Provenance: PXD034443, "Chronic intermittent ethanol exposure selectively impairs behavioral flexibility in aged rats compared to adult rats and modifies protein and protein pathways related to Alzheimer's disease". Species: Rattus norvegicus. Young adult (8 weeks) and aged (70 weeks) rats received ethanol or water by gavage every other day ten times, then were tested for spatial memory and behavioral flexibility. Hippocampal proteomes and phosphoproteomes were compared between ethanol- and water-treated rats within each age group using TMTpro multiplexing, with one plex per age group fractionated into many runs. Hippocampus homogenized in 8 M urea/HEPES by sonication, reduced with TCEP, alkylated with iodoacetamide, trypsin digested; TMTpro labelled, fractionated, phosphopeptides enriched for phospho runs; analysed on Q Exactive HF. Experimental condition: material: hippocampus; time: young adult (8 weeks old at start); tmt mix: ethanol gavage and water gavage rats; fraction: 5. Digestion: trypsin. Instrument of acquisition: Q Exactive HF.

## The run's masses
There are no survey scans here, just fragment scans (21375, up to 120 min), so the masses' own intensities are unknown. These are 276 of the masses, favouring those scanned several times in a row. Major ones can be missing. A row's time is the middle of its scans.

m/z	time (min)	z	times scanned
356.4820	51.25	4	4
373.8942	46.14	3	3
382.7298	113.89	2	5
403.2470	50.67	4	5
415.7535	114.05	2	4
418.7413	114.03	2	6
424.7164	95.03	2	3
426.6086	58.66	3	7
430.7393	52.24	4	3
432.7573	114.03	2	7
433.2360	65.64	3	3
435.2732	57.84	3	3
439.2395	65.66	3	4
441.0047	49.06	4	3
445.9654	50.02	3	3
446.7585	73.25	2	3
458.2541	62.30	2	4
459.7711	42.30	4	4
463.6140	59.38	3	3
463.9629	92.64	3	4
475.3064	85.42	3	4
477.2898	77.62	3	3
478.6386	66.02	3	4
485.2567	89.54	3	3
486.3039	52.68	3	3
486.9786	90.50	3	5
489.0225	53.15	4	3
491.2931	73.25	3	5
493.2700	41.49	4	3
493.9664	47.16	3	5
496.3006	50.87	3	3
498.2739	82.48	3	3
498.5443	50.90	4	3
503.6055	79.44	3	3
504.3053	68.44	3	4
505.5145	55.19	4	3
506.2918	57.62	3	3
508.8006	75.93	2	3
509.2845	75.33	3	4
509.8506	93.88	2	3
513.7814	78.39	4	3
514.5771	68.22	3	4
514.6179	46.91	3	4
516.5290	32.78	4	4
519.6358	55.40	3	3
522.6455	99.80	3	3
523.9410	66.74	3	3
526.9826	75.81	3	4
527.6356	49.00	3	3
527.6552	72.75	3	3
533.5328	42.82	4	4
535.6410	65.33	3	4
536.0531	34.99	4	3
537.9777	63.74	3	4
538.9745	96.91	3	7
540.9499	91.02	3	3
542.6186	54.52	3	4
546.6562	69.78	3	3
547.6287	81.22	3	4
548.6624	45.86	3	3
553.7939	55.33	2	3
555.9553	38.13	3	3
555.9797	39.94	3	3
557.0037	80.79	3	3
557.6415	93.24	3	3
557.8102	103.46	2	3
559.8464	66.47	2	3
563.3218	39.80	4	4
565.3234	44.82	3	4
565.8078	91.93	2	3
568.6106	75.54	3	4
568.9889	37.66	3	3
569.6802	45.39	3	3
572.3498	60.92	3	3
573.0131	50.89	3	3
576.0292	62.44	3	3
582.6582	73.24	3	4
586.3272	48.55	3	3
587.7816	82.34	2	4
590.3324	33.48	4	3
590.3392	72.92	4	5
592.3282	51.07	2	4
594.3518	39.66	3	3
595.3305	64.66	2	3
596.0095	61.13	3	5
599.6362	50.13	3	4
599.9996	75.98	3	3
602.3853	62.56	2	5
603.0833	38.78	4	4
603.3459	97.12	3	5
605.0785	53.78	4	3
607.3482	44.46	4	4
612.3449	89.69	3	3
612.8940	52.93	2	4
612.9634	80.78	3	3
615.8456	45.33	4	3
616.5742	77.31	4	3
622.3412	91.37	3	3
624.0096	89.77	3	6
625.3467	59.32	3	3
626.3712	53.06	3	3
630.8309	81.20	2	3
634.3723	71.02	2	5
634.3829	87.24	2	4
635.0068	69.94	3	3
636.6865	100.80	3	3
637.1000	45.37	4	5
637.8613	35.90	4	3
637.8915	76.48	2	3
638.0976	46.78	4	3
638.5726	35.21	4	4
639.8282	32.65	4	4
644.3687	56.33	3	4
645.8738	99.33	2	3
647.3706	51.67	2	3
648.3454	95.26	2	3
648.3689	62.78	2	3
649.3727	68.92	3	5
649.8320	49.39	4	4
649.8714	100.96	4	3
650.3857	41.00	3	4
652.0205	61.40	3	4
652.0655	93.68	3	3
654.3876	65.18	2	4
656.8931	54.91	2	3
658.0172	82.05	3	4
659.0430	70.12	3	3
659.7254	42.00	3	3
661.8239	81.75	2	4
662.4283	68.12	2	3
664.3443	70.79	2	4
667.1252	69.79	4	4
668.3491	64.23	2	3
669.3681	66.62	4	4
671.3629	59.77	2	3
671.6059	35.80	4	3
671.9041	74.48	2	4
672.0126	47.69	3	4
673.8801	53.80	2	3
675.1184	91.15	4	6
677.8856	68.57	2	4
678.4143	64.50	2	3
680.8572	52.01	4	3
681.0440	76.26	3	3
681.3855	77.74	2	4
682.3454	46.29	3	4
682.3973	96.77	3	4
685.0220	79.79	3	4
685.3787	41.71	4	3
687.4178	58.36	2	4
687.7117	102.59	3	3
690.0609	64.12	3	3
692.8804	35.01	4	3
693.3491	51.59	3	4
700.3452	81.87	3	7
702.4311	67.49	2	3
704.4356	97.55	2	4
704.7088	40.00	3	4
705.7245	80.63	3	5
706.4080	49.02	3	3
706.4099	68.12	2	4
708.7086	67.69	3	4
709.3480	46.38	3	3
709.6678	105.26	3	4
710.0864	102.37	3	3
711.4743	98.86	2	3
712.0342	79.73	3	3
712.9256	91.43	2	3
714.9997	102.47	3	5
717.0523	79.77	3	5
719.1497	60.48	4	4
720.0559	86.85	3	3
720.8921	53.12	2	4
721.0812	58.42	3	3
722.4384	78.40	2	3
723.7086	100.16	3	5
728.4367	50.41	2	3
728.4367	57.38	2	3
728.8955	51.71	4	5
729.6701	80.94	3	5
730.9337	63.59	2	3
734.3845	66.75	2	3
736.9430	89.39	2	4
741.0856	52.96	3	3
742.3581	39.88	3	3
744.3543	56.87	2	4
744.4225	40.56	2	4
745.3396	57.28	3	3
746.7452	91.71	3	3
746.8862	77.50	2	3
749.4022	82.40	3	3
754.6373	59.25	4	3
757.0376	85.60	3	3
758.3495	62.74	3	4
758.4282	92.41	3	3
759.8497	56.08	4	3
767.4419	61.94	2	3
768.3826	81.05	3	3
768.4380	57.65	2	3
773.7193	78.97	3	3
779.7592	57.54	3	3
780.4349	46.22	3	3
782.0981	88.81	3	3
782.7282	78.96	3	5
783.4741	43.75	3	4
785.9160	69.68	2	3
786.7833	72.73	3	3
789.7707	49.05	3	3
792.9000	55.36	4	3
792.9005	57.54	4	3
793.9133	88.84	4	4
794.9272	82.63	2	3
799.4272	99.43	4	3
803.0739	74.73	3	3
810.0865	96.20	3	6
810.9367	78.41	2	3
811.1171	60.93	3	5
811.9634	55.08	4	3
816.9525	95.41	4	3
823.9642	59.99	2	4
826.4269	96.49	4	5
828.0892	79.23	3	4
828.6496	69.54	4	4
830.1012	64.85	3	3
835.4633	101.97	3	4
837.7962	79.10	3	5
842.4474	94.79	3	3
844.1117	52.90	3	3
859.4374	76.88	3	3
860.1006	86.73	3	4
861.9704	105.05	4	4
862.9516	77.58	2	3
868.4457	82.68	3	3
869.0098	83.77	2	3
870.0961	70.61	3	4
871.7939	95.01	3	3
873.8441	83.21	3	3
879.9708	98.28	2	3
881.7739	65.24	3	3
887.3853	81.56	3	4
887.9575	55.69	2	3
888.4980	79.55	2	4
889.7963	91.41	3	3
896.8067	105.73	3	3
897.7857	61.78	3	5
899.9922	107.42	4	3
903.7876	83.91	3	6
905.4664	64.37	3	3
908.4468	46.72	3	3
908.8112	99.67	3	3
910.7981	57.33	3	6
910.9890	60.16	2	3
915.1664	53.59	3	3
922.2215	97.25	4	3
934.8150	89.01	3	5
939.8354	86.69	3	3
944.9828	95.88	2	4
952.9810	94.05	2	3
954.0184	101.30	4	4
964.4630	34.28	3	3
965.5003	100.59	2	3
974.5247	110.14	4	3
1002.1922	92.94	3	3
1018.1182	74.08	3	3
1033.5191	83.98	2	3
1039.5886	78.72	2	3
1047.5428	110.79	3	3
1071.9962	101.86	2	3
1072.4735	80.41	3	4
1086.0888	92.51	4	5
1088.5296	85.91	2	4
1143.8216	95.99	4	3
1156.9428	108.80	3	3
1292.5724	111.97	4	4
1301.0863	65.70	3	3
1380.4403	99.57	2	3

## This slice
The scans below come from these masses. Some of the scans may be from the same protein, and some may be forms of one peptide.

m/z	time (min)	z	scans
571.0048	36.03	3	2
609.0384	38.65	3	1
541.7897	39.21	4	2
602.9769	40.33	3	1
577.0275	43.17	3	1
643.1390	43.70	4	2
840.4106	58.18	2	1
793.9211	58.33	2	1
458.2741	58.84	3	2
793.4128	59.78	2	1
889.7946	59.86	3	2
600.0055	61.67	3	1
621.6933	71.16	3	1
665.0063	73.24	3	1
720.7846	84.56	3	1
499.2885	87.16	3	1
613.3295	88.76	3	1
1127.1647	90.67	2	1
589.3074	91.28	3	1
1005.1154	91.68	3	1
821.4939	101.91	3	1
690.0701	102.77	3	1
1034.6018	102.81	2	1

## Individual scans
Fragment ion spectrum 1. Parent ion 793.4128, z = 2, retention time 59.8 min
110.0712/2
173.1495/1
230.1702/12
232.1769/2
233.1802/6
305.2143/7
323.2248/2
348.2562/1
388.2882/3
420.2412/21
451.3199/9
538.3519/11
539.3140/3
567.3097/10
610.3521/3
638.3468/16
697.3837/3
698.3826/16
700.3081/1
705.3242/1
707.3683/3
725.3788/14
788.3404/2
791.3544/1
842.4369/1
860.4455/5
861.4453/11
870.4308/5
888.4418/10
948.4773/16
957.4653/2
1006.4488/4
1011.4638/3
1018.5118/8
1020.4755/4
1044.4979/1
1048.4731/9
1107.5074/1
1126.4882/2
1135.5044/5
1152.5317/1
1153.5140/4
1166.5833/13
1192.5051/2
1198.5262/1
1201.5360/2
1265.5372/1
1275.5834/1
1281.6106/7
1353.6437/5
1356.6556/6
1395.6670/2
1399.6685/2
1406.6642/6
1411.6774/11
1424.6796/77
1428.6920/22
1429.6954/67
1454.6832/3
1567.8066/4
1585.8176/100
Peak assignments: 305.2143 cleaved tag; 420.2412 b1; 451.3199 y1; 538.3519 y2; 539.3140 a2; 567.3097 b2; 610.3521 a3; 638.3468 b3; 697.3837 a4; 698.3826 y3; 707.3683 b4-H2O; 725.3788 b4; 860.4455 a5; 861.4453 y4; 870.4308 b5-H2O; 888.4418 b5; 948.4773 y5; 1020.4755 a6; 1048.4731 b6; 1107.5074 a7; 1135.5044 b7; 1166.5833 y7; 1585.8176 parent
Sequence: (tmtpro)-DFASYC(cam)SK(tmtpro), 99%
Source protein: Protein unc-13 homolog A (Unc13a, Q62768)

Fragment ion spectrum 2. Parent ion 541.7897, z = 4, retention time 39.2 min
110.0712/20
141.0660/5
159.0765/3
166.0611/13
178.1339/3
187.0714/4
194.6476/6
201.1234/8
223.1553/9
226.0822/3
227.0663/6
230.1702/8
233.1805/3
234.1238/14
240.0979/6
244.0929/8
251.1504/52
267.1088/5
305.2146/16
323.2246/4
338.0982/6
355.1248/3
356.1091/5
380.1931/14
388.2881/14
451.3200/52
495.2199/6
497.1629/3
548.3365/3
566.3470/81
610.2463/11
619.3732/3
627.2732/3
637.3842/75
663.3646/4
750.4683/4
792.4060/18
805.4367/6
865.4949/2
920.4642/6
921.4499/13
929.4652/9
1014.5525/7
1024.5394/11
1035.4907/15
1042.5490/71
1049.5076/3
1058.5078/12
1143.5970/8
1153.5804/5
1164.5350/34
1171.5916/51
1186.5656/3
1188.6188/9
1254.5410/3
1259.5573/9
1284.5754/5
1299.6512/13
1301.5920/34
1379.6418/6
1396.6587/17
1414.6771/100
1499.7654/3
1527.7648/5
Peak assignments: 110.0712 immonium H; 159.0765 int AD-CO; 187.0714 int AD; 223.1553 a2; 244.0929 int QD; 251.1504 b2; 267.1088 int HE; 305.2146 cleaved tag; 380.1931 b3; 451.3200 y1; 495.2199 b4; 497.1629 int HEDD; 548.3365 y2-H2O; 566.3470 y2; 610.2463 b5; 619.3732 y3-H2O; 637.3842 y3; 663.3646 int DDK(tmtpro); 750.4683 y4; 792.4060 int EDDK(tmtpro); 805.4367 int DK(tmtpro)EQ; 865.4949 y5; 1014.5525 a6; 1024.5394 b6-H2O; 1042.5490 b6; 1143.5970 a7; 1153.5804 b7-H2O; 1171.5916 b7; 1299.6512 b8; 1396.6587 b9-H2O; 1414.6771 b9; 1499.7654 a10; 1527.7648 b10
Sequence: LHEDDK(tmtpro)EQDIADK(tmtpro), 99%
Source protein: Solute carrier family 12 member 2 (Slc12a2, E9PTX9)

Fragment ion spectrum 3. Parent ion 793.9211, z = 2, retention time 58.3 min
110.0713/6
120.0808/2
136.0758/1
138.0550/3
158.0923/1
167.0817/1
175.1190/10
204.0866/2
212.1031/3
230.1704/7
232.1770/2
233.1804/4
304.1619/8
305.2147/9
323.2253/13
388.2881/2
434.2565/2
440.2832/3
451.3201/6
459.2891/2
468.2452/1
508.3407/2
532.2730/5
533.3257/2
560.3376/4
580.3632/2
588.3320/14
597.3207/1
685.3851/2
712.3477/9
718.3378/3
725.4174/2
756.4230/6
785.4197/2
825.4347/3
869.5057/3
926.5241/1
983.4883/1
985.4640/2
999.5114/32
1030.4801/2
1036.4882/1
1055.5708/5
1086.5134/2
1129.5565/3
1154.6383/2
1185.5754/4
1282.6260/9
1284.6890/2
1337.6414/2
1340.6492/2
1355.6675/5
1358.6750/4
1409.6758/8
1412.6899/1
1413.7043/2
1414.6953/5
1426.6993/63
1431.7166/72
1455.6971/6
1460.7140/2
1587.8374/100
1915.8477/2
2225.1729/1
Peak assignments: 158.0923 y1-NH3; 175.1190 y1; 304.1619 y2; 305.2147 cleaved tag; 459.2891 b2; 468.2452 int PALGE; 532.2730 y4; 560.3376 a3; 588.3320 b3; 685.3851 b4; 718.3378 y6; 756.4230 b5; 869.5057 b6; 926.5241 b7; 999.5114 y9; 1055.5708 b8; 1154.6383 b9; 1185.5754 y11
Sequence: (tmtpro)-PGEPALGEVEER, 99%
Source protein: Microtubule-associated protein 1A (Map1a, P34926)

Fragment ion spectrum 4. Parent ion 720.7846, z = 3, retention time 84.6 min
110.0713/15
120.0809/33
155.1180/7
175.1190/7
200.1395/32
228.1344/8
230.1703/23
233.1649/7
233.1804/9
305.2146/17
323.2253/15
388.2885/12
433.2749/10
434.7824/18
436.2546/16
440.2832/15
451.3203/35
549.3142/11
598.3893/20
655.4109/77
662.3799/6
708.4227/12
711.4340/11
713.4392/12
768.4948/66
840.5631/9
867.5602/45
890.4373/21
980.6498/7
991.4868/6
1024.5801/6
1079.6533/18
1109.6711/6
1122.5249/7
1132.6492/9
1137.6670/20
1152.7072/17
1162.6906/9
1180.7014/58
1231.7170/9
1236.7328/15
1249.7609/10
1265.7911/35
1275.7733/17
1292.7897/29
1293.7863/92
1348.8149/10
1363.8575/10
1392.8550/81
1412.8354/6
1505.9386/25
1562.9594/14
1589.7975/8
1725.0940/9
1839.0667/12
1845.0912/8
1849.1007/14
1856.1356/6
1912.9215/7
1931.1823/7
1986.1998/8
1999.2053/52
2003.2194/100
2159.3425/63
Peak assignments: 120.0809 immonium F; 305.2146 cleaved tag; 434.7824 b2++; 436.2546 b1; 451.3203 y1; 598.3893 y2; 655.4109 y3; 768.4948 y4; 840.5631 a2; 867.5602 y5; 980.6498 y6; 1079.6533 b4; 1152.7072 a5; 1162.6906 b5-H2O; 1180.7014 b5; 1265.7911 a6; 1275.7733 b6-H2O; 1292.7897 y9; 1293.7863 b6; 1392.8550 b7; 1505.9386 b8; 1562.9594 b9; 1725.0940 y10
Sequence: (tmtpro)-MK(tmtpro)PNTLVLGFK(tmtpro), 99%
Source protein: Solute carrier family 12 member 2 (Slc12a2, E9PTX9)

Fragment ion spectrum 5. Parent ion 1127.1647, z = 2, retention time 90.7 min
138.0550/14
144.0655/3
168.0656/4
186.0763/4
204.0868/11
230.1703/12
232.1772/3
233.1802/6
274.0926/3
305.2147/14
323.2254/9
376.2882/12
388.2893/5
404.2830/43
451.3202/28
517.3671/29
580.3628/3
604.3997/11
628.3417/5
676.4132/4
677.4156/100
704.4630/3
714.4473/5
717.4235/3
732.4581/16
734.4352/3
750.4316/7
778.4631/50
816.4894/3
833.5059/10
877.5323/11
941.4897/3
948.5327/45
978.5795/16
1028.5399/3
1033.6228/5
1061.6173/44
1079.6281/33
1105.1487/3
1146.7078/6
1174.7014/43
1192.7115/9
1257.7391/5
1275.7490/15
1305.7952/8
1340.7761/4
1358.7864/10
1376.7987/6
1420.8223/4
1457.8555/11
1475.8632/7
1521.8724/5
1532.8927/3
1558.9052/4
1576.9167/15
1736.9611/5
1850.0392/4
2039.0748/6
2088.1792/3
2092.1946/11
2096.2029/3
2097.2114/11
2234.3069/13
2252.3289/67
Peak assignments: 305.2147 cleaved tag; 376.2882 a1; 404.2830 b1; 451.3202 y1; 517.3671 b2; 580.3628 y2; 604.3997 b3; 677.4156 y3; 704.4630 a4; 714.4473 b4-H2O; 732.4581 b4; 778.4631 y4; 833.5059 b5; 877.5323 y5; 948.5327 b6; 978.5795 y6; 1033.6228 a7; 1061.6173 b7; 1079.6281 y7; 1146.7078 a8; 1174.7014 b8; 1192.7115 y8; 1257.7391 b9-H2O; 1275.7490 b9; 1305.7952 y9; 1358.7864 b10-H2O; 1376.7987 b10; 1420.8223 y10; 1457.8555 b11-H2O; 1475.8632 b11; 1521.8724 y11; 1558.9052 b12-H2O; 1576.9167 b12; 1736.9611 y13; 1850.0392 y14
Sequence: (tmtpro)-VISQTN(deam)LITTVTPEK(tmtpro), 99%
Source protein: Erythrocyte membrane protein band 4.1-like 3 (Epb41l3, A6KF70)

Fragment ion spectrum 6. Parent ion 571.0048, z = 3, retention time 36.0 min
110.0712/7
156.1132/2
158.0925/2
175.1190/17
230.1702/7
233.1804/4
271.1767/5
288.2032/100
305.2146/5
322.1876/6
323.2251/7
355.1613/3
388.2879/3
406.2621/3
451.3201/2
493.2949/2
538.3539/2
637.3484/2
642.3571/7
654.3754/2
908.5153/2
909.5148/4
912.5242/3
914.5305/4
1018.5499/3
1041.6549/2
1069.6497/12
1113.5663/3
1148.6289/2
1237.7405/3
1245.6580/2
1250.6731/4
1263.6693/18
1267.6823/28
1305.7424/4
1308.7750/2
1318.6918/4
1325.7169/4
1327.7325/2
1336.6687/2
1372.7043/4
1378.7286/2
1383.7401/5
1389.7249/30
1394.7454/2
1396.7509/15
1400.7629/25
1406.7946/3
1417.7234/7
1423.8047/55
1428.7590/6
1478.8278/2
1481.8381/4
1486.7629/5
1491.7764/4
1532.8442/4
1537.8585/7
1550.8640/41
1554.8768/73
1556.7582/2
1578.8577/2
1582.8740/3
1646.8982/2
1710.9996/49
Peak assignments: 158.0925 y1-NH3; 175.1190 y1; 271.1767 y2-NH3; 288.2032 y2; 305.2146 cleaved tag; 355.1613 int PAAD; 406.2621 b1; 493.2949 b2; 637.3484 b4; 642.3571 y6; 1041.6549 a5; 1069.6497 b5; 1237.7405 b7; 1305.7424 y10; 1308.7750 b8; 1423.8047 b9; 1710.9996 parent
Sequence: (tmtpro)-TSGSK(tmtpro)PAADIR, 99%
Source protein: Cell adhesion molecule 2 (Cadm2, Q1WIM2)

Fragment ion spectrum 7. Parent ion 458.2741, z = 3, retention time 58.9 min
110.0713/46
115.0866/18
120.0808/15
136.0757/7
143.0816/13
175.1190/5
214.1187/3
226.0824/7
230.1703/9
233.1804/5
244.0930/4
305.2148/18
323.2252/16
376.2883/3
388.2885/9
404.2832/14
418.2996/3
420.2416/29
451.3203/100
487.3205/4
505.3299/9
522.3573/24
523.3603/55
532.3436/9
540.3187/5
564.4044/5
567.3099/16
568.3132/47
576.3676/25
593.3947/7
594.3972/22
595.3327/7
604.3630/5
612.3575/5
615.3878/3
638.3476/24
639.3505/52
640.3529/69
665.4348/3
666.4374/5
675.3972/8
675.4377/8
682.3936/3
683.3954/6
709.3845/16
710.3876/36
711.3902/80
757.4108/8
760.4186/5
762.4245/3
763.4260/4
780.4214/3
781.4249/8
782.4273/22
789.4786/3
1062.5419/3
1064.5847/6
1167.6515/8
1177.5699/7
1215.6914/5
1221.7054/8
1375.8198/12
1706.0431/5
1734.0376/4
Peak assignments: 120.0808 immonium F; 214.1187 int AAA; 305.2148 cleaved tag; 420.2416 b1; 451.3203 y1; 505.3299 y2-NH3; 522.3573 y2; 567.3099 b2; 576.3676 y3-NH3; 593.3947 y3; 638.3476 b3; 709.3845 b4; 780.4214 b5; 789.4786 y6-NH3
Sequence: (tmtpro)-DFAAAAAK(tmtpro), 99%
Source protein: Erythrocyte membrane protein band 4.1-like 3 (Epb41l3, A6KF70)

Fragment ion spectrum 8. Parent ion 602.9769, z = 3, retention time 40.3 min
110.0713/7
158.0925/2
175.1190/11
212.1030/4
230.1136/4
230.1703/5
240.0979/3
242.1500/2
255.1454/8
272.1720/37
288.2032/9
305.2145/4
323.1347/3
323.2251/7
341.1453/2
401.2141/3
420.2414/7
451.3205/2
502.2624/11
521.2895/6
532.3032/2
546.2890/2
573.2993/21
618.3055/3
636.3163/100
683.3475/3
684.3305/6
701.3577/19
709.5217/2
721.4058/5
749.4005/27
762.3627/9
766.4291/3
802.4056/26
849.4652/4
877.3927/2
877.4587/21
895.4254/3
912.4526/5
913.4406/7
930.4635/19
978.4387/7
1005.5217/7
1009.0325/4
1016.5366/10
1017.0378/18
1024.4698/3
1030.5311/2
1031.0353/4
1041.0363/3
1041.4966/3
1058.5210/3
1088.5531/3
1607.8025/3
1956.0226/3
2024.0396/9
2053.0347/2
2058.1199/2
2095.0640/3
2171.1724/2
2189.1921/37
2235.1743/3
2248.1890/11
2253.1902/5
Peak assignments: 158.0925 y1-NH3; 175.1190 y1; 212.1030 int QT-H2O; 230.1136 int QT; 242.1500 int LQ; 255.1454 y2-NH3; 272.1720 y2; 305.2145 cleaved tag; 401.2141 y3; 420.2414 b1; 502.2624 y4; 521.2895 b2; 573.2993 y5; 618.3055 b3-H2O; 636.3163 b3; 683.3475 y6-H2O; 684.3305 y6-NH3; 701.3577 y6; 721.4058 a4; 749.4005 b4; 802.4056 y7; 849.4652 a5; 877.4587 b5; 912.4526 y8-H2O; 913.4406 y8-NH3; 930.4635 y8; 1005.5217 b6; 1041.4966 y9-NH3; 1058.5210 y9; 1088.5531 b7-H2O
Sequence: (tmtpro)-DTDLQQTQATEPR, 99%
Source protein: Microtubule-associated protein 1A (Map1a, P34926)

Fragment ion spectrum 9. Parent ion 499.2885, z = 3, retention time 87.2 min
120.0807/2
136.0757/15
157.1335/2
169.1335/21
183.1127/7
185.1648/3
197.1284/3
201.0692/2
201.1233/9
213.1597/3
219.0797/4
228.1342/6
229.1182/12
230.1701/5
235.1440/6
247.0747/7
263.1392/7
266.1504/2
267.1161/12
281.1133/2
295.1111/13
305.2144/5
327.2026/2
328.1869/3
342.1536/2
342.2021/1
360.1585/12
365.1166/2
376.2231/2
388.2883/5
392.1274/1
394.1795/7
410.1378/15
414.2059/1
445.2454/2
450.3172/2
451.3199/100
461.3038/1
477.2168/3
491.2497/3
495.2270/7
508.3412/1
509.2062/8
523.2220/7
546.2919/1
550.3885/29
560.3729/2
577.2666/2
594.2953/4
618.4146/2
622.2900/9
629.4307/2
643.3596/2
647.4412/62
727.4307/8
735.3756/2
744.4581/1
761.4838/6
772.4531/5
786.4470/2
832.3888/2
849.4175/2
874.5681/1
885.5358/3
Peak assignments: 136.0757 immonium Y; 169.1335 int PV-CO; 185.1648 int VL-CO; 197.1284 int PV; 201.1233 a2; 213.1597 int VL; 219.0797 int DM-CO; 228.1342 int LN; 229.1182 b2; 235.1440 int YV-CO; 247.0747 int DM; 263.1392 int YV; 267.1161 int MY-CO; 295.1111 int MY; 305.2144 cleaved tag; 327.2026 int VLN; 360.1585 b3; 376.2231 int YVL; 394.1795 int MYV; 410.1378 int DMY; 451.3199 y1; 495.2270 a4; 509.2062 int DMYV; 523.2220 b4; 550.3885 y2; 594.2953 a5; 622.2900 b5; 629.4307 y3-H2O; 647.4412 y3; 735.3756 b6; 744.4581 y4-NH3; 761.4838 y4; 832.3888 b7-NH3; 849.4175 b7; 874.5681 y5
Sequence: LDMYVLNPVK(tmtpro), 99%
Source protein: Microtubule-associated protein 1A (Map1a, P34926)

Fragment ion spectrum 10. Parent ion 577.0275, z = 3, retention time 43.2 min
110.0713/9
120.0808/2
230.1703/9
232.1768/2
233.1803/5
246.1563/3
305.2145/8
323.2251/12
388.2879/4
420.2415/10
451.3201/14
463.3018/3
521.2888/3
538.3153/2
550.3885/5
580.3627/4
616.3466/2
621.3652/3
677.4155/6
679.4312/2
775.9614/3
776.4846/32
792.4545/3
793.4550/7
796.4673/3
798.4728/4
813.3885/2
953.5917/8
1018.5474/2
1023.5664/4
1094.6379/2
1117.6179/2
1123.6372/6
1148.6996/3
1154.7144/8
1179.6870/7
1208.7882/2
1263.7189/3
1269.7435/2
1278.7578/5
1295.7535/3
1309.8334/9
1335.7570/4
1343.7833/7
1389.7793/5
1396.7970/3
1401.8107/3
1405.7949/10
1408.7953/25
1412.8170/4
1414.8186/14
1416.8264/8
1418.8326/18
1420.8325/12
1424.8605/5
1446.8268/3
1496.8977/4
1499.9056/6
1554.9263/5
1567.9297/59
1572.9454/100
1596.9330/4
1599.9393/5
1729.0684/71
Peak assignments: 305.2145 cleaved tag; 420.2415 b1; 451.3201 y1; 521.2888 b2; 550.3885 y2; 679.4312 y3; 776.4846 y4; 953.5917 b3; 1179.6870 b5; 1208.7882 y5; 1278.7578 b6; 1309.8334 y6; 1729.0684 parent
Sequence: (tmtpro)-DTK(tmtpro)PEVK(tmtpro), 99%
Source protein: Microtubule-associated protein 1A (Map1a, P34926)

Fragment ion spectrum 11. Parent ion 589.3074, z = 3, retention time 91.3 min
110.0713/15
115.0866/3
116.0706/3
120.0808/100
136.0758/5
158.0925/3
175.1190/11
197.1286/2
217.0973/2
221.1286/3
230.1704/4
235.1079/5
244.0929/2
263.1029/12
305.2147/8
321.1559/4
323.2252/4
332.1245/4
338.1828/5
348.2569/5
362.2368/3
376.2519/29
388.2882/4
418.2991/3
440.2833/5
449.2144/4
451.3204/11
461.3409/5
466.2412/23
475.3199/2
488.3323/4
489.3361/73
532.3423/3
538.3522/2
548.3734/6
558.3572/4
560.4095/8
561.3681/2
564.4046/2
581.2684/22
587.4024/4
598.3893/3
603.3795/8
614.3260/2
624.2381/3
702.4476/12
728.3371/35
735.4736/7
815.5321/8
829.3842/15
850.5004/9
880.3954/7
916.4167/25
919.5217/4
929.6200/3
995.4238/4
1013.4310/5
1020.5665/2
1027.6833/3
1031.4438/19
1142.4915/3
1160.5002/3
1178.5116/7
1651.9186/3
Peak assignments: 120.0808 immonium F; 136.0758 immonium Y; 158.0925 y1-NH3; 175.1190 y1; 235.1079 int FD-CO; 244.0929 int DQ; 263.1029 int FD; 305.2147 cleaved tag; 321.1559 y2-NH3; 338.1828 y2; 348.2569 a1; 376.2519 b1; 449.2144 y3-NH3; 461.3409 a2; 466.2412 y3; 489.3361 b2; 560.4095 a3; 581.2684 y4; 728.3371 y5; 735.4736 b4; 829.3842 y6; 850.5004 b5; 916.4167 y7; 919.5217 b6-H2O; 1013.4310 y8-H2O; 1020.5665 b7-H2O; 1031.4438 y8; 1160.5002 y9-H2O; 1178.5116 y9
Sequence: (tmtpro)-ALVFDSTFDQYR, 99%
Source protein: Similar to expressed sequence AA407526 isoform a (Predicted) (Guf1, A6JD91)

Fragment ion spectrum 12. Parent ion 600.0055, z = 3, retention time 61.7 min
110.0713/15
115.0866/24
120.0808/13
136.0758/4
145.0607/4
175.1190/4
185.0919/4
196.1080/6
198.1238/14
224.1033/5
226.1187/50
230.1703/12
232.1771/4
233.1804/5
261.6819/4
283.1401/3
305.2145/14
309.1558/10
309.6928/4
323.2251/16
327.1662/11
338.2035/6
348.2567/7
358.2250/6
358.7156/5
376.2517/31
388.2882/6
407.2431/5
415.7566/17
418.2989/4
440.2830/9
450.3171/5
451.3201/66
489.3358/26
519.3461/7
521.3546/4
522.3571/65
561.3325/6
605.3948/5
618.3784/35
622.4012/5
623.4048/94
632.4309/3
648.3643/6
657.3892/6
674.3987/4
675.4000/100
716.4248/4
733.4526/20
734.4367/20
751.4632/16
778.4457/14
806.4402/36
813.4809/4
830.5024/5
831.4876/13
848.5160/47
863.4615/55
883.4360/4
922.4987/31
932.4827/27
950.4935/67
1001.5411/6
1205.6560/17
Peak assignments: 145.0607 int GS; 185.0919 int SP; 198.1238 int PQ-CO; 226.1187 int PQ; 261.6819 y2++; 305.2145 cleaved tag; 309.1558 int PQT-H2O; 327.1662 int PQT; 348.2567 a1; 376.2517 b1; 415.7566 y5-H2O++; 451.3201 y1; 489.3358 b2; 522.3571 y2; 605.3948 y3-H2O; 618.3784 b3; 623.4048 y3; 657.3892 b4-H2O; 675.4000 b4; 733.4526 y4-H2O; 734.4367 y4-NH3; 751.4632 y4; 778.4457 a5; 806.4402 b5; 830.5024 y5-H2O; 831.4876 y5-NH3; 848.5160 y5; 863.4615 b6; 922.4987 a7; 932.4827 b7-H2O; 950.4935 b7
Sequence: (tmtpro)-ALEGMGSPQTAK(tmtpro), 99%
Source protein: Clustered mitochondria protein homolog (Cluh, A0A0U1RRV5)

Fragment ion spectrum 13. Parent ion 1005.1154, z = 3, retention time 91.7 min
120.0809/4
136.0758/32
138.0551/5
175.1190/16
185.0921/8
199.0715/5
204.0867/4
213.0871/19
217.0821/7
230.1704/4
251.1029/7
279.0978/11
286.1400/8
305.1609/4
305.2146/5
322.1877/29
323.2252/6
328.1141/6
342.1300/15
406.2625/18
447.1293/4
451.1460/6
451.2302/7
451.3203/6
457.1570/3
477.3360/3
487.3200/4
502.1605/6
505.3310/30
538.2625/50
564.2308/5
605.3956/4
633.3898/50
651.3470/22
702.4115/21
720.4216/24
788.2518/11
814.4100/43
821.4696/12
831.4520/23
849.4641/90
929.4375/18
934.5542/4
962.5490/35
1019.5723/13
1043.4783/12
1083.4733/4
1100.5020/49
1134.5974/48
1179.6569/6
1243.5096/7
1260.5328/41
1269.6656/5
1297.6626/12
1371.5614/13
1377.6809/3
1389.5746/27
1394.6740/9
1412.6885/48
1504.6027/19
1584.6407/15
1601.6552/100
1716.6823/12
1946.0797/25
Peak assignments: 120.0809 immonium F; 136.0758 immonium Y; 175.1190 y1; 185.0921 int DP-CO; 199.0715 int SE-H2O; 213.0871 int DP; 217.0821 int SE; 251.1029 int DY-CO; 279.0978 int DY; 286.1400 int LGD; 305.1609 y2-NH3; 305.2146 cleaved tag; 322.1877 y2; 328.1141 int DPD; 342.1300 int PDE; 406.2625 b1; 447.1293 int C(cam)GND; 451.1460 int GDYD; 451.2302 y3; 457.1570 int DPDE; 477.3360 a2; 487.3200 b2-H2O; 502.1605 int PDEC(cam); 505.3310 b2; 538.2625 y4; 605.3956 a3; 633.3898 b3; 651.3470 y5; 702.4115 b4-H2O; 720.4216 b4; 814.4100 y6; 821.4696 a5; 831.4520 b5-H2O; 849.4641 b5; 929.4375 y7; 934.5542 a6; 962.5490 b6; 1019.5723 b7; 1043.4783 y8; 1083.4733 y9-NH3; 1100.5020 y9; 1134.5974 b8; 1243.5096 y10-NH3; 1260.5328 y10; 1269.6656 a9; 1297.6626 b9; 1371.5614 y11-H2O; 1389.5746 y11; 1394.6740 b10-H2O; 1412.6885 b10; 1504.6027 y12; 1584.6407 y13-NH3; 1601.6552 y13; 1716.6823 y14
Sequence: (tmtpro)-TVQSELGDYDPDEC(cam)GNDYISEFR, 99%
Source protein: Erythrocyte membrane protein band 4.1-like 3 (Epb41l3, A6KF70)

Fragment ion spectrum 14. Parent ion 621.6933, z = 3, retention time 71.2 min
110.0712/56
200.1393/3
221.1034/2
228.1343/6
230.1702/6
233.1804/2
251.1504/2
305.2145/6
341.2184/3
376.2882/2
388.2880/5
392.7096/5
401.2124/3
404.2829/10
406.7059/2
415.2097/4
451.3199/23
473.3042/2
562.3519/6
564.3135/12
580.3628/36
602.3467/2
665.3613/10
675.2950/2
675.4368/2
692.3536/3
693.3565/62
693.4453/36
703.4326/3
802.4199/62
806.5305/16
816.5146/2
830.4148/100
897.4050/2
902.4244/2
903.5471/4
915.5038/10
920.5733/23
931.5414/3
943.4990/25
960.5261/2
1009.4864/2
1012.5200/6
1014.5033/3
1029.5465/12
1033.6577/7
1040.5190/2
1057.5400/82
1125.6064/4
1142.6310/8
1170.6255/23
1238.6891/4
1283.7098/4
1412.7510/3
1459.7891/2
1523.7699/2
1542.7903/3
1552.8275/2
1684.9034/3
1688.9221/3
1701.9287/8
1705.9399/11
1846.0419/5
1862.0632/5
Peak assignments: 110.0712 immonium H; 200.1393 int LN-CO; 228.1343 int LN; 251.1504 int HL; 305.2145 cleaved tag; 341.2184 int LNL; 376.2882 a1; 404.2829 b1; 406.7059 b4-H2O++; 451.3199 y1; 562.3519 y2-H2O; 564.3135 b2; 580.3628 y2; 665.3613 a3; 675.4368 y3-H2O; 693.3565 b3; 693.4453 y3; 802.4199 a4; 806.5305 y4; 830.4148 b4; 903.5471 y5-NH3; 915.5038 a5; 920.5733 y5; 943.4990 b5; 1029.5465 a6; 1033.6577 y6; 1040.5190 b6-NH3; 1057.5400 b6; 1142.6310 a7; 1170.6255 b7; 1283.7098 b8; 1412.7510 b9; 1459.7891 y9
Sequence: (tmtpro)-VC(cam)EHLNLLEK(tmtpro), 99%
Source protein: Erythrocyte membrane protein band 4.1-like 3 (Epb41l3, A6KF70)

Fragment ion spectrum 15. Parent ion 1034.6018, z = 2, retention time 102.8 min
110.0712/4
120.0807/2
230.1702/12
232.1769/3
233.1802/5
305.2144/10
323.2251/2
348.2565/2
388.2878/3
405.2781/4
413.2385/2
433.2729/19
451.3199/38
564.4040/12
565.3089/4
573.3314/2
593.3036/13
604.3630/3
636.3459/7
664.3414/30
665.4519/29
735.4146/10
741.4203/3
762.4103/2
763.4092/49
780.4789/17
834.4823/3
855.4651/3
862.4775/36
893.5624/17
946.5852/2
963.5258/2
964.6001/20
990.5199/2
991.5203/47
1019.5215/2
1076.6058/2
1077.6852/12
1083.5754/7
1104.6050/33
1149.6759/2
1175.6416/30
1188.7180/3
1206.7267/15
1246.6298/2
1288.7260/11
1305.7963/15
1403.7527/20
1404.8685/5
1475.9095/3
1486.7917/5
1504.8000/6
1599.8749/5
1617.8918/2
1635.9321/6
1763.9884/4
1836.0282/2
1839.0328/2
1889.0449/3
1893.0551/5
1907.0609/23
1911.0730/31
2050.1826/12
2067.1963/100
Peak assignments: 305.2144 cleaved tag; 405.2781 a1; 413.2385 int VELA; 433.2729 b1; 451.3199 y1; 564.4040 y2; 565.3089 a2; 593.3036 b2; 636.3459 a3; 664.3414 b3; 665.4519 y3; 735.4146 a4; 763.4092 b4; 780.4789 y4; 834.4823 a5; 862.4775 b5; 893.5624 y5; 946.5852 y6-H2O; 963.5258 a6; 964.6001 y6; 991.5203 b6; 1076.6058 a7; 1077.6852 y7; 1104.6050 b7; 1175.6416 b8; 1188.7180 y8-H2O; 1206.7267 y8; 1288.7260 b9; 1305.7963 y9; 1403.7527 b10; 1404.8685 y10; 1475.9095 y11; 1486.7917 b11-H2O; 1504.8000 b11; 1599.8749 b12-H2O; 1617.8918 b12; 1635.9321 y12
Sequence: (tmtpro)-QC(cam)AVVELALDTIK(tmtpro), 99%
Source protein: Protein unc-13 homolog A (Unc13a, Q62768)

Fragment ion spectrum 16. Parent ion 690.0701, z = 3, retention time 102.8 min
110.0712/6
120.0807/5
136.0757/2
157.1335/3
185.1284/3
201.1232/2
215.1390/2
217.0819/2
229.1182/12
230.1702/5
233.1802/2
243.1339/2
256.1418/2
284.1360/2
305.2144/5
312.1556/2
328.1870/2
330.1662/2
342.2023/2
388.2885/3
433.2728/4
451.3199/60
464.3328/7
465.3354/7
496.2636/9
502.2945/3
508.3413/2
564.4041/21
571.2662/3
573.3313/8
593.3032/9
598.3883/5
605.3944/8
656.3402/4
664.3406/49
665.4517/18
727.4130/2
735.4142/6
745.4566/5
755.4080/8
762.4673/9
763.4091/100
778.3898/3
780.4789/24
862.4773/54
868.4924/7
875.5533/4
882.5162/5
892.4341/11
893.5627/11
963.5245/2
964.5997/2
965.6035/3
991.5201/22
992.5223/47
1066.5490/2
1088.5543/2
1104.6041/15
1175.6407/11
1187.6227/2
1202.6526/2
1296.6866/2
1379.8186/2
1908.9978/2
Same neutral mass as scan 15, in a different charge state and at about the same time. The peaks in common include that scan's b7, b8, y1, y2, y3, y4, y5 and y6.
Peak assignments: 157.1335 int LA-CO; 185.1284 int LA; 201.1232 int VE-CO; 215.1390 int TI; 217.0819 int DT; 229.1182 int VE; 243.1339 int EL; 305.2144 cleaved tag; 312.1556 int LDT-H2O; 328.1870 int VVE; 330.1662 int LDT; 342.2023 int VEL; 433.2728 b1; 451.3199 y1; 564.4041 y2; 593.3032 b2; 664.3406 b3; 665.4517 y3; 735.4142 a4; 762.4673 y4-H2O; 763.4091 b4; 780.4789 y4; 862.4773 b5; 875.5533 y5-H2O; 893.5627 y5; 963.5245 a6; 964.5997 y6; 991.5201 b6; 1104.6041 b7; 1175.6407 b8
Sequence: (tmtpro)-QC(cam)AVVELALDTIK(tmtpro), 99%
Source protein: Protein unc-13 homolog A (Unc13a, Q62768)

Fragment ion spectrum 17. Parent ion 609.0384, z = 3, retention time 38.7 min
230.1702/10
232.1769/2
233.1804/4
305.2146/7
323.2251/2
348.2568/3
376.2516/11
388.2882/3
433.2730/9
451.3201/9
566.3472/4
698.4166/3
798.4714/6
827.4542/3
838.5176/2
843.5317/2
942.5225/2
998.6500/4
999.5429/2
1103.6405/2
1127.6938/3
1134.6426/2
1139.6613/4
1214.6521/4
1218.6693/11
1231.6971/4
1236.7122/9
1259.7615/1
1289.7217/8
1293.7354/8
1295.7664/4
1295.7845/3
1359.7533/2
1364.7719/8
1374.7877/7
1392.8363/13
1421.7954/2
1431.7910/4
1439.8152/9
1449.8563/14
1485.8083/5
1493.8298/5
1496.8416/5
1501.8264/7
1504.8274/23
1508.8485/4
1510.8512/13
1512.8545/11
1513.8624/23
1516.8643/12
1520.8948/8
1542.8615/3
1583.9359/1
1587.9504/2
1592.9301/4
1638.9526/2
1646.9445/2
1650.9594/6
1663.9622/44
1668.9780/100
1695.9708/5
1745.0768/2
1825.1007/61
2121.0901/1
Peak assignments: 305.2146 cleaved tag; 348.2568 a1; 376.2516 b1; 433.2730 b2; 451.3201 y1; 566.3472 y2; 698.4166 b5; 827.4542 b6; 998.6500 y3; 1127.6938 y4; 1259.7615 b7; 1295.7845 y6; 1374.7877 b8; 1392.8363 y7; 1449.8563 y8; 1825.1007 parent
Sequence: (tmtpro)-AGPPAEK(tmtpro)DK(tmtpro), 99%
Source protein: Microtubule-associated protein 1A (Map1a, P34926)

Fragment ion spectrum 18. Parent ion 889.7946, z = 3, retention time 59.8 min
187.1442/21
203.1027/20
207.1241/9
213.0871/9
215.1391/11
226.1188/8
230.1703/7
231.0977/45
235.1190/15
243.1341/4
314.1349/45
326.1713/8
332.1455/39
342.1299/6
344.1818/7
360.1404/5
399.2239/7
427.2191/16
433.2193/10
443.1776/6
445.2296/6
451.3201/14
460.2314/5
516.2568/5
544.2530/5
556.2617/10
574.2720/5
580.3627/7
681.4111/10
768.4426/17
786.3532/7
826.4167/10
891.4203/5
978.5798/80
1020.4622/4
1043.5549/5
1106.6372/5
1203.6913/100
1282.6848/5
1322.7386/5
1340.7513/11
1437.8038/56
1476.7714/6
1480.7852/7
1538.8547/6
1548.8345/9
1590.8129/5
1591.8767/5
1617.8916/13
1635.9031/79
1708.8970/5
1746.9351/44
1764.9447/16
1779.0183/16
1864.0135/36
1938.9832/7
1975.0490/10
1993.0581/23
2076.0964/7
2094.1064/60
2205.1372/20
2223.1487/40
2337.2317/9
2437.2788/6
Peak assignments: 187.1442 int TI-CO; 203.1027 a2; 207.1241 int PH-CO; 213.0871 b2-H2O; 215.1391 int TI; 226.1188 int PQ; 231.0977 b2; 235.1190 int PH; 243.1341 int IE; 314.1349 b3-H2O; 326.1713 int VEP; 332.1455 b3; 342.1299 int ETE-H2O; 344.1818 int ETI; 360.1404 int ETE; 399.2239 int PLST; 427.2191 b4-H2O; 433.2193 int PTPH; 445.2296 b4; 451.3201 y1; 460.2314 int PHPQ; 556.2617 b5-H2O; 574.2720 b5; 580.3627 y2; 681.4111 y3; 768.4426 y4; 786.3532 b7-H2O; 978.5798 y6; 1106.6372 y7; 1203.6913 y8; 1322.7386 y9-H2O; 1340.7513 y9; 1437.8038 y10; 1538.8547 y11; 1617.8916 y12-H2O; 1635.9031 y12; 1746.9351 y13-H2O; 1764.9447 y13; 1864.0135 y14; 1975.0490 y15-H2O; 1993.0581 y15; 2076.0964 y16-H2O; 2094.1064 y16; 2205.1372 y17-H2O; 2223.1487 y17; 2437.2788 y19
Sequence: TETIETEVEPTPHPQPLSTEK(tmtpro), 99%
Source protein: Erythrocyte membrane protein band 4.1-like 3 (Epb41l3, A6KF70)

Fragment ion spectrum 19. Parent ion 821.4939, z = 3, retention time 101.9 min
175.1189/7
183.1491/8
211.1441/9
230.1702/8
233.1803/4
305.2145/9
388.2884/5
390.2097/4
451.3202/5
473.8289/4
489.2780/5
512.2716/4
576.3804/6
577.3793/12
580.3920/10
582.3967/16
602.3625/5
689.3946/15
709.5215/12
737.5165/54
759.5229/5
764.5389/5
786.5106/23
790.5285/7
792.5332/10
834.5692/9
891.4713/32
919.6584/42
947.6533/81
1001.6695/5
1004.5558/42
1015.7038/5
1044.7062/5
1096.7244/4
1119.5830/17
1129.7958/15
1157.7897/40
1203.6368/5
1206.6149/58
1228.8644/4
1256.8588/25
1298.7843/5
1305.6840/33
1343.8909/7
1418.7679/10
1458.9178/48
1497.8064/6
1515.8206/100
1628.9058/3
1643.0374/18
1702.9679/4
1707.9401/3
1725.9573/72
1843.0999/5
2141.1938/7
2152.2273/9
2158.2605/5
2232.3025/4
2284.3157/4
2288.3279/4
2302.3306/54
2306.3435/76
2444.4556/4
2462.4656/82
Peak assignments: 175.1189 y1; 183.1491 int PI-CO; 211.1441 int PI; 305.2145 cleaved tag; 390.2097 y3; 489.2780 y4; 512.2716 int PLVSD; 602.3625 y5; 689.3946 y6; 709.5215 a1; 737.5165 b1; 786.5106 b9++; 834.5692 b2; 891.4713 y8; 919.6584 a3; 947.6533 b3; 1004.5558 y9; 1044.7062 b4; 1119.5830 y10; 1129.7958 a5; 1157.7897 b5; 1206.6149 y11; 1228.8644 a6; 1256.8588 b6; 1305.6840 y12; 1343.8909 b7; 1418.7679 y13; 1458.9178 b8; 1497.8064 y14-H2O; 1515.8206 y14; 1628.9058 y15; 1643.0374 b10; 1707.9401 y16-H2O; 1725.9573 y16; 1843.0999 b12-H2O; 2462.4656 parent
Sequence: (tmtpro)-K(tmtpro)PIPLVSDLAMSLVQSR, 65%; alternatively (tmtpro)-K(tmtpro)PLPLVSDLAMSLVQSR, 35%
Source protein: Protein unc-13 homolog A (Unc13a, Q62768) (or a close relative)

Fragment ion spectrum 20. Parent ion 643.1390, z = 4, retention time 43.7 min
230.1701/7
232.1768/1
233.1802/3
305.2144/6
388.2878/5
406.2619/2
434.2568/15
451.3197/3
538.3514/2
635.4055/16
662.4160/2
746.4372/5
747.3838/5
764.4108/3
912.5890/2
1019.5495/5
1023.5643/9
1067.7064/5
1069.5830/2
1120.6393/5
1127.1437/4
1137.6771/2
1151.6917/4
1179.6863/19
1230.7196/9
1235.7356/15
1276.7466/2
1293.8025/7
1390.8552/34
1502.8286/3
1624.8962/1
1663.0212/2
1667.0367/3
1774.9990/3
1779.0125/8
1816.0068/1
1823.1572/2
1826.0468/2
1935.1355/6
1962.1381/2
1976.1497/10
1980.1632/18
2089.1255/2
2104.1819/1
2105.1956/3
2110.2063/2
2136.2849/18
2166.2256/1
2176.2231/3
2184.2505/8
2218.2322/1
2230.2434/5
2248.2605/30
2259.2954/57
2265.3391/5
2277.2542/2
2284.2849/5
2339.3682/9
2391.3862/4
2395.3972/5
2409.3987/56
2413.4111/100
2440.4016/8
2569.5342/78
Peak assignments: 305.2144 cleaved tag; 406.2619 a1; 434.2568 b1; 451.3197 y1; 538.3514 y2; 635.4055 y3; 746.4372 int PSEK(tmtpro); 747.3838 b4; 1067.7064 y4; 1151.6917 a5; 1179.6863 b5; 1276.7466 b6; 1293.8025 y6; 1390.8552 y7; 1502.8286 b8; 1823.1572 y8; 1935.1355 b9; 2136.2849 y11; 2569.5342 parent
Sequence: (tmtpro)-EPSEK(tmtpro)PPEK(tmtpro)PSK(tmtpro), 99%
Source protein: Microtubule-associated protein 1A (Map1a, P34926)

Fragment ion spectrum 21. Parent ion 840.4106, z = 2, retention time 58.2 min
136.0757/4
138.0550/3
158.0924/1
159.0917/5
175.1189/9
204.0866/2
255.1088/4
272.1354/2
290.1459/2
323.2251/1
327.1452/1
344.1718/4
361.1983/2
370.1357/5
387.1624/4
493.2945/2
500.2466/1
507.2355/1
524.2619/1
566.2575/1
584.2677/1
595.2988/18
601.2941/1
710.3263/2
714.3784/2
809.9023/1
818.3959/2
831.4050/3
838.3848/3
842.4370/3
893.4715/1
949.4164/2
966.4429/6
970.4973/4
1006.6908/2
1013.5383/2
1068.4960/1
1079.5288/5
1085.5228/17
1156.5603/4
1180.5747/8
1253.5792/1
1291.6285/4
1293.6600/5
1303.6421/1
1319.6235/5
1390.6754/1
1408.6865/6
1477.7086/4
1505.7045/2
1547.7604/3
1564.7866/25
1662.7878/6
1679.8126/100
Peak assignments: 136.0757 immonium Y; 158.0924 y1-NH3; 159.0917 immonium W; 175.1189 y1; 255.1088 b2-NH3; 272.1354 b2; 344.1718 y2-NH3; 361.1983 y2; 370.1357 b3-NH3; 387.1624 b3; 500.2466 b4; 507.2355 y3-NH3; 524.2619 y3; 584.2677 b5-NH3; 595.2988 y4; 601.2941 b5; 710.3263 y5; 714.3784 b6; 831.4050 parent-H2O++; 838.3848 y6; 842.4370 b7; 949.4164 y7-NH3; 966.4429 y7; 970.4973 b8; 1068.4960 b9-NH3; 1079.5288 y8; 1085.5228 b9; 1156.5603 b10; 1180.5747 y9; 1291.6285 a11; 1293.6600 y10; 1319.6235 b11; 1390.6754 y11-H2O; 1408.6865 y11; 1477.7086 a12; 1505.7045 b12; 1547.7604 y12-NH3; 1564.7866 y12; 1679.8126 parent
Sequence: DRDITLQQDAYWR, 99%
Source protein: Microtubule-associated protein 1A (Map1a, P34926)

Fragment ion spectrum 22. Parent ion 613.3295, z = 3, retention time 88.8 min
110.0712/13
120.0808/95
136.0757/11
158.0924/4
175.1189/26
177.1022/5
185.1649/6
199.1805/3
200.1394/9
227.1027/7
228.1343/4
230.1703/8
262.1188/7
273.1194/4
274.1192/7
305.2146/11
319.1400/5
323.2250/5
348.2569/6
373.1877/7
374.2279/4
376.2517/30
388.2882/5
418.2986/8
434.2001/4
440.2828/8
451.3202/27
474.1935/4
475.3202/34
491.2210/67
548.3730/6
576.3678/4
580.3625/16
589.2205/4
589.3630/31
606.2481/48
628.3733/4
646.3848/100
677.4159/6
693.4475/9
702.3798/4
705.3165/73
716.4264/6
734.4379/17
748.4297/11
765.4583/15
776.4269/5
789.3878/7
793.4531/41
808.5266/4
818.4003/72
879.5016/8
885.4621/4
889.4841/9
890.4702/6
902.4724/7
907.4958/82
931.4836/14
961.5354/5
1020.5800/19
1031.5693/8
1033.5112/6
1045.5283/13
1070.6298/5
Peak assignments: 120.0808 immonium F; 158.0924 y1-NH3; 175.1189 y1; 200.1394 int NI-CO; 228.1343 int NI; 262.1188 int FN; 273.1194 y2-NH3; 305.2146 cleaved tag; 319.1400 int NGF; 348.2569 a1; 376.2517 b1; 434.2001 y4; 474.1935 y5-NH3; 475.3202 b2; 491.2210 y5; 589.2205 y6-NH3; 589.3630 b3; 606.2481 y6; 628.3733 b4-H2O; 646.3848 b4; 705.3165 y7; 765.4583 a5; 776.4269 b5-NH3; 793.4531 b5; 818.4003 y8; 879.5016 a6; 889.4841 b6-H2O; 890.4702 b6-NH3; 907.4958 b6; 931.4836 y9; 1020.5800 b7; 1045.5283 y10
Sequence: (tmtpro)-AVNGFNILVDGGSDR, 99%
Source protein: Microtubule-associated protein 1A (Map1a, P34926)

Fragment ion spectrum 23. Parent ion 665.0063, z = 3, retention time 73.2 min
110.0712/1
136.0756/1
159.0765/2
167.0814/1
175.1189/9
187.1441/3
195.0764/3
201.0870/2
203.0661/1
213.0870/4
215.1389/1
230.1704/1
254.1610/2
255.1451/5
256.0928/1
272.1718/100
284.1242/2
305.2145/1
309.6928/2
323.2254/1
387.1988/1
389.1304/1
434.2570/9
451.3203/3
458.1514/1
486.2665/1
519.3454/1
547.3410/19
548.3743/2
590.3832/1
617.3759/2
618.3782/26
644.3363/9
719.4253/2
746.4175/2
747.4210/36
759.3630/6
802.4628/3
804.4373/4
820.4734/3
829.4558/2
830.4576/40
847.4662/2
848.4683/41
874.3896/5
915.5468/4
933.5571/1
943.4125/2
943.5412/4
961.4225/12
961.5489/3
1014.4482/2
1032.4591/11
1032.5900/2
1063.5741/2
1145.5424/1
Peak assignments: 159.0765 int AS; 175.1189 y1; 187.1441 int TI-CO; 201.0870 int AE; 203.0661 int SD; 213.0870 int DP; 215.1389 int TI; 254.1610 y2-H2O; 255.1451 y2-NH3; 272.1718 y2; 305.2145 cleaved tag; 387.1988 y3; 389.1304 int ASDD; 434.2570 b1; 486.2665 y4; 519.3454 a2; 547.3410 b2; 590.3832 a3; 618.3782 b3; 644.3363 y6; 719.4253 a4; 747.4210 b4; 759.3630 y7; 820.4734 a5; 830.4576 b5-H2O; 848.4683 b5; 874.3896 y8; 933.5571 a6; 943.4125 y9-H2O; 943.5412 b6-H2O; 961.4225 y9; 961.5489 b6; 1014.4482 y10-H2O; 1032.4591 y10; 1032.5900 b7; 1145.5424 y11
Sequence: (tmtpro)-ELAETIASDDGTVDPR, 99%
Source protein: Clustered mitochondria protein homolog (Cluh, A0A0U1RRV5)

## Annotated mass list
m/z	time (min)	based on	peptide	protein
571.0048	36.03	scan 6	(tmtpro)-TSGSK(tmtpro)PAADIR	Cadm2
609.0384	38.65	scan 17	(tmtpro)-AGPPAEK(tmtpro)DK(tmtpro)	Map1a
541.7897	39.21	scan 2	LHEDDK(tmtpro)EQDIADK(tmtpro)	Slc12a2
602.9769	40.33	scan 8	(tmtpro)-DTDLQQTQATEPR	Map1a
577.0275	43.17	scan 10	(tmtpro)-DTK(tmtpro)PEVK(tmtpro)	Map1a
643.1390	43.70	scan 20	(tmtpro)-EPSEK(tmtpro)PPEK(tmtpro)PSK(tmtpro)	Map1a
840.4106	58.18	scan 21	DRDITLQQDAYWR	Map1a
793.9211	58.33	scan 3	(tmtpro)-PGEPALGEVEER	Map1a
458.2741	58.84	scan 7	(tmtpro)-DFAAAAAK(tmtpro)	Epb41l3
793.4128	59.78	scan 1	(tmtpro)-DFASYC(cam)SK(tmtpro)	Unc13a
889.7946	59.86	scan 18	TETIETEVEPTPHPQPLSTEK(tmtpro)	Epb41l3
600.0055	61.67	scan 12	(tmtpro)-ALEGMGSPQTAK(tmtpro)	Cluh
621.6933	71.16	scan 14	(tmtpro)-VC(cam)EHLNLLEK(tmtpro)	Epb41l3
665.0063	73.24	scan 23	(tmtpro)-ELAETIASDDGTVDPR	Cluh
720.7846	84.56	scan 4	(tmtpro)-MK(tmtpro)PNTLVLGFK(tmtpro)	Slc12a2
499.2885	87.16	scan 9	LDMYVLNPVK(tmtpro)	Map1a
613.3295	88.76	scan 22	(tmtpro)-AVNGFNILVDGGSDR	Map1a
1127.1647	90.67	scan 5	(tmtpro)-VISQTN(deam)LITTVTPEK(tmtpro)	Epb41l3
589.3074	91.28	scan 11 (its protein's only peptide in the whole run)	(tmtpro)-ALVFDSTFDQYR	Guf1 (rests on one peptide)
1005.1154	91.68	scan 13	(tmtpro)-TVQSELGDYDPDEC(cam)GNDYISEFR	Epb41l3
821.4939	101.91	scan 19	(tmtpro)-K(tmtpro)PIPLVSDLAMSLVQSR (I or L uncertain)	Unc13a (or a close relative)
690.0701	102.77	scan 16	(tmtpro)-QC(cam)AVVELALDTIK(tmtpro)	Unc13a
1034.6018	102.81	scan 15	(tmtpro)-QC(cam)AVVELALDTIK(tmtpro)	Unc13a

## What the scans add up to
- Scans 1, 15, 16 and 19: 3 peptides of Protein unc-13 homolog A (Unc13a, Q62768). These scans cover residues 511-527, 1252-1259 and 1471-1483 of its 1735 residues. 1 of the peptides could also come from a close relative.
- Scans 2 and 4: 2 peptides of Solute carrier family 12 member 2 (Slc12a2, E9PTX9). These scans cover residues 870-880 and 1104-1116 of its 1203 residues.
- Scans 3, 8, 9, 10, 17, 20, 21 and 22: 8 peptides of Microtubule-associated protein 1A (Map1a, P34926). These scans cover residues 54-68, 198-207, 365-376, 451-457, 966-977, 1412-1420, 1426-1438 and 1653-1665 of its 2774 residues.
- Scans 5, 7, 13, 14 and 18: 5 peptides of Erythrocyte membrane protein band 4.1-like 3 (Epb41l3, A6KF70). These scans cover residues 71-78, 142-151, 235-257, 479-493 and 846-866 of its 1105 residues.
- Scans 12 and 23: 2 peptides of Clustered mitochondria protein homolog (Cluh, A0A0U1RRV5). These scans cover residues 718-733 and 1329-1340 of its 1349 residues.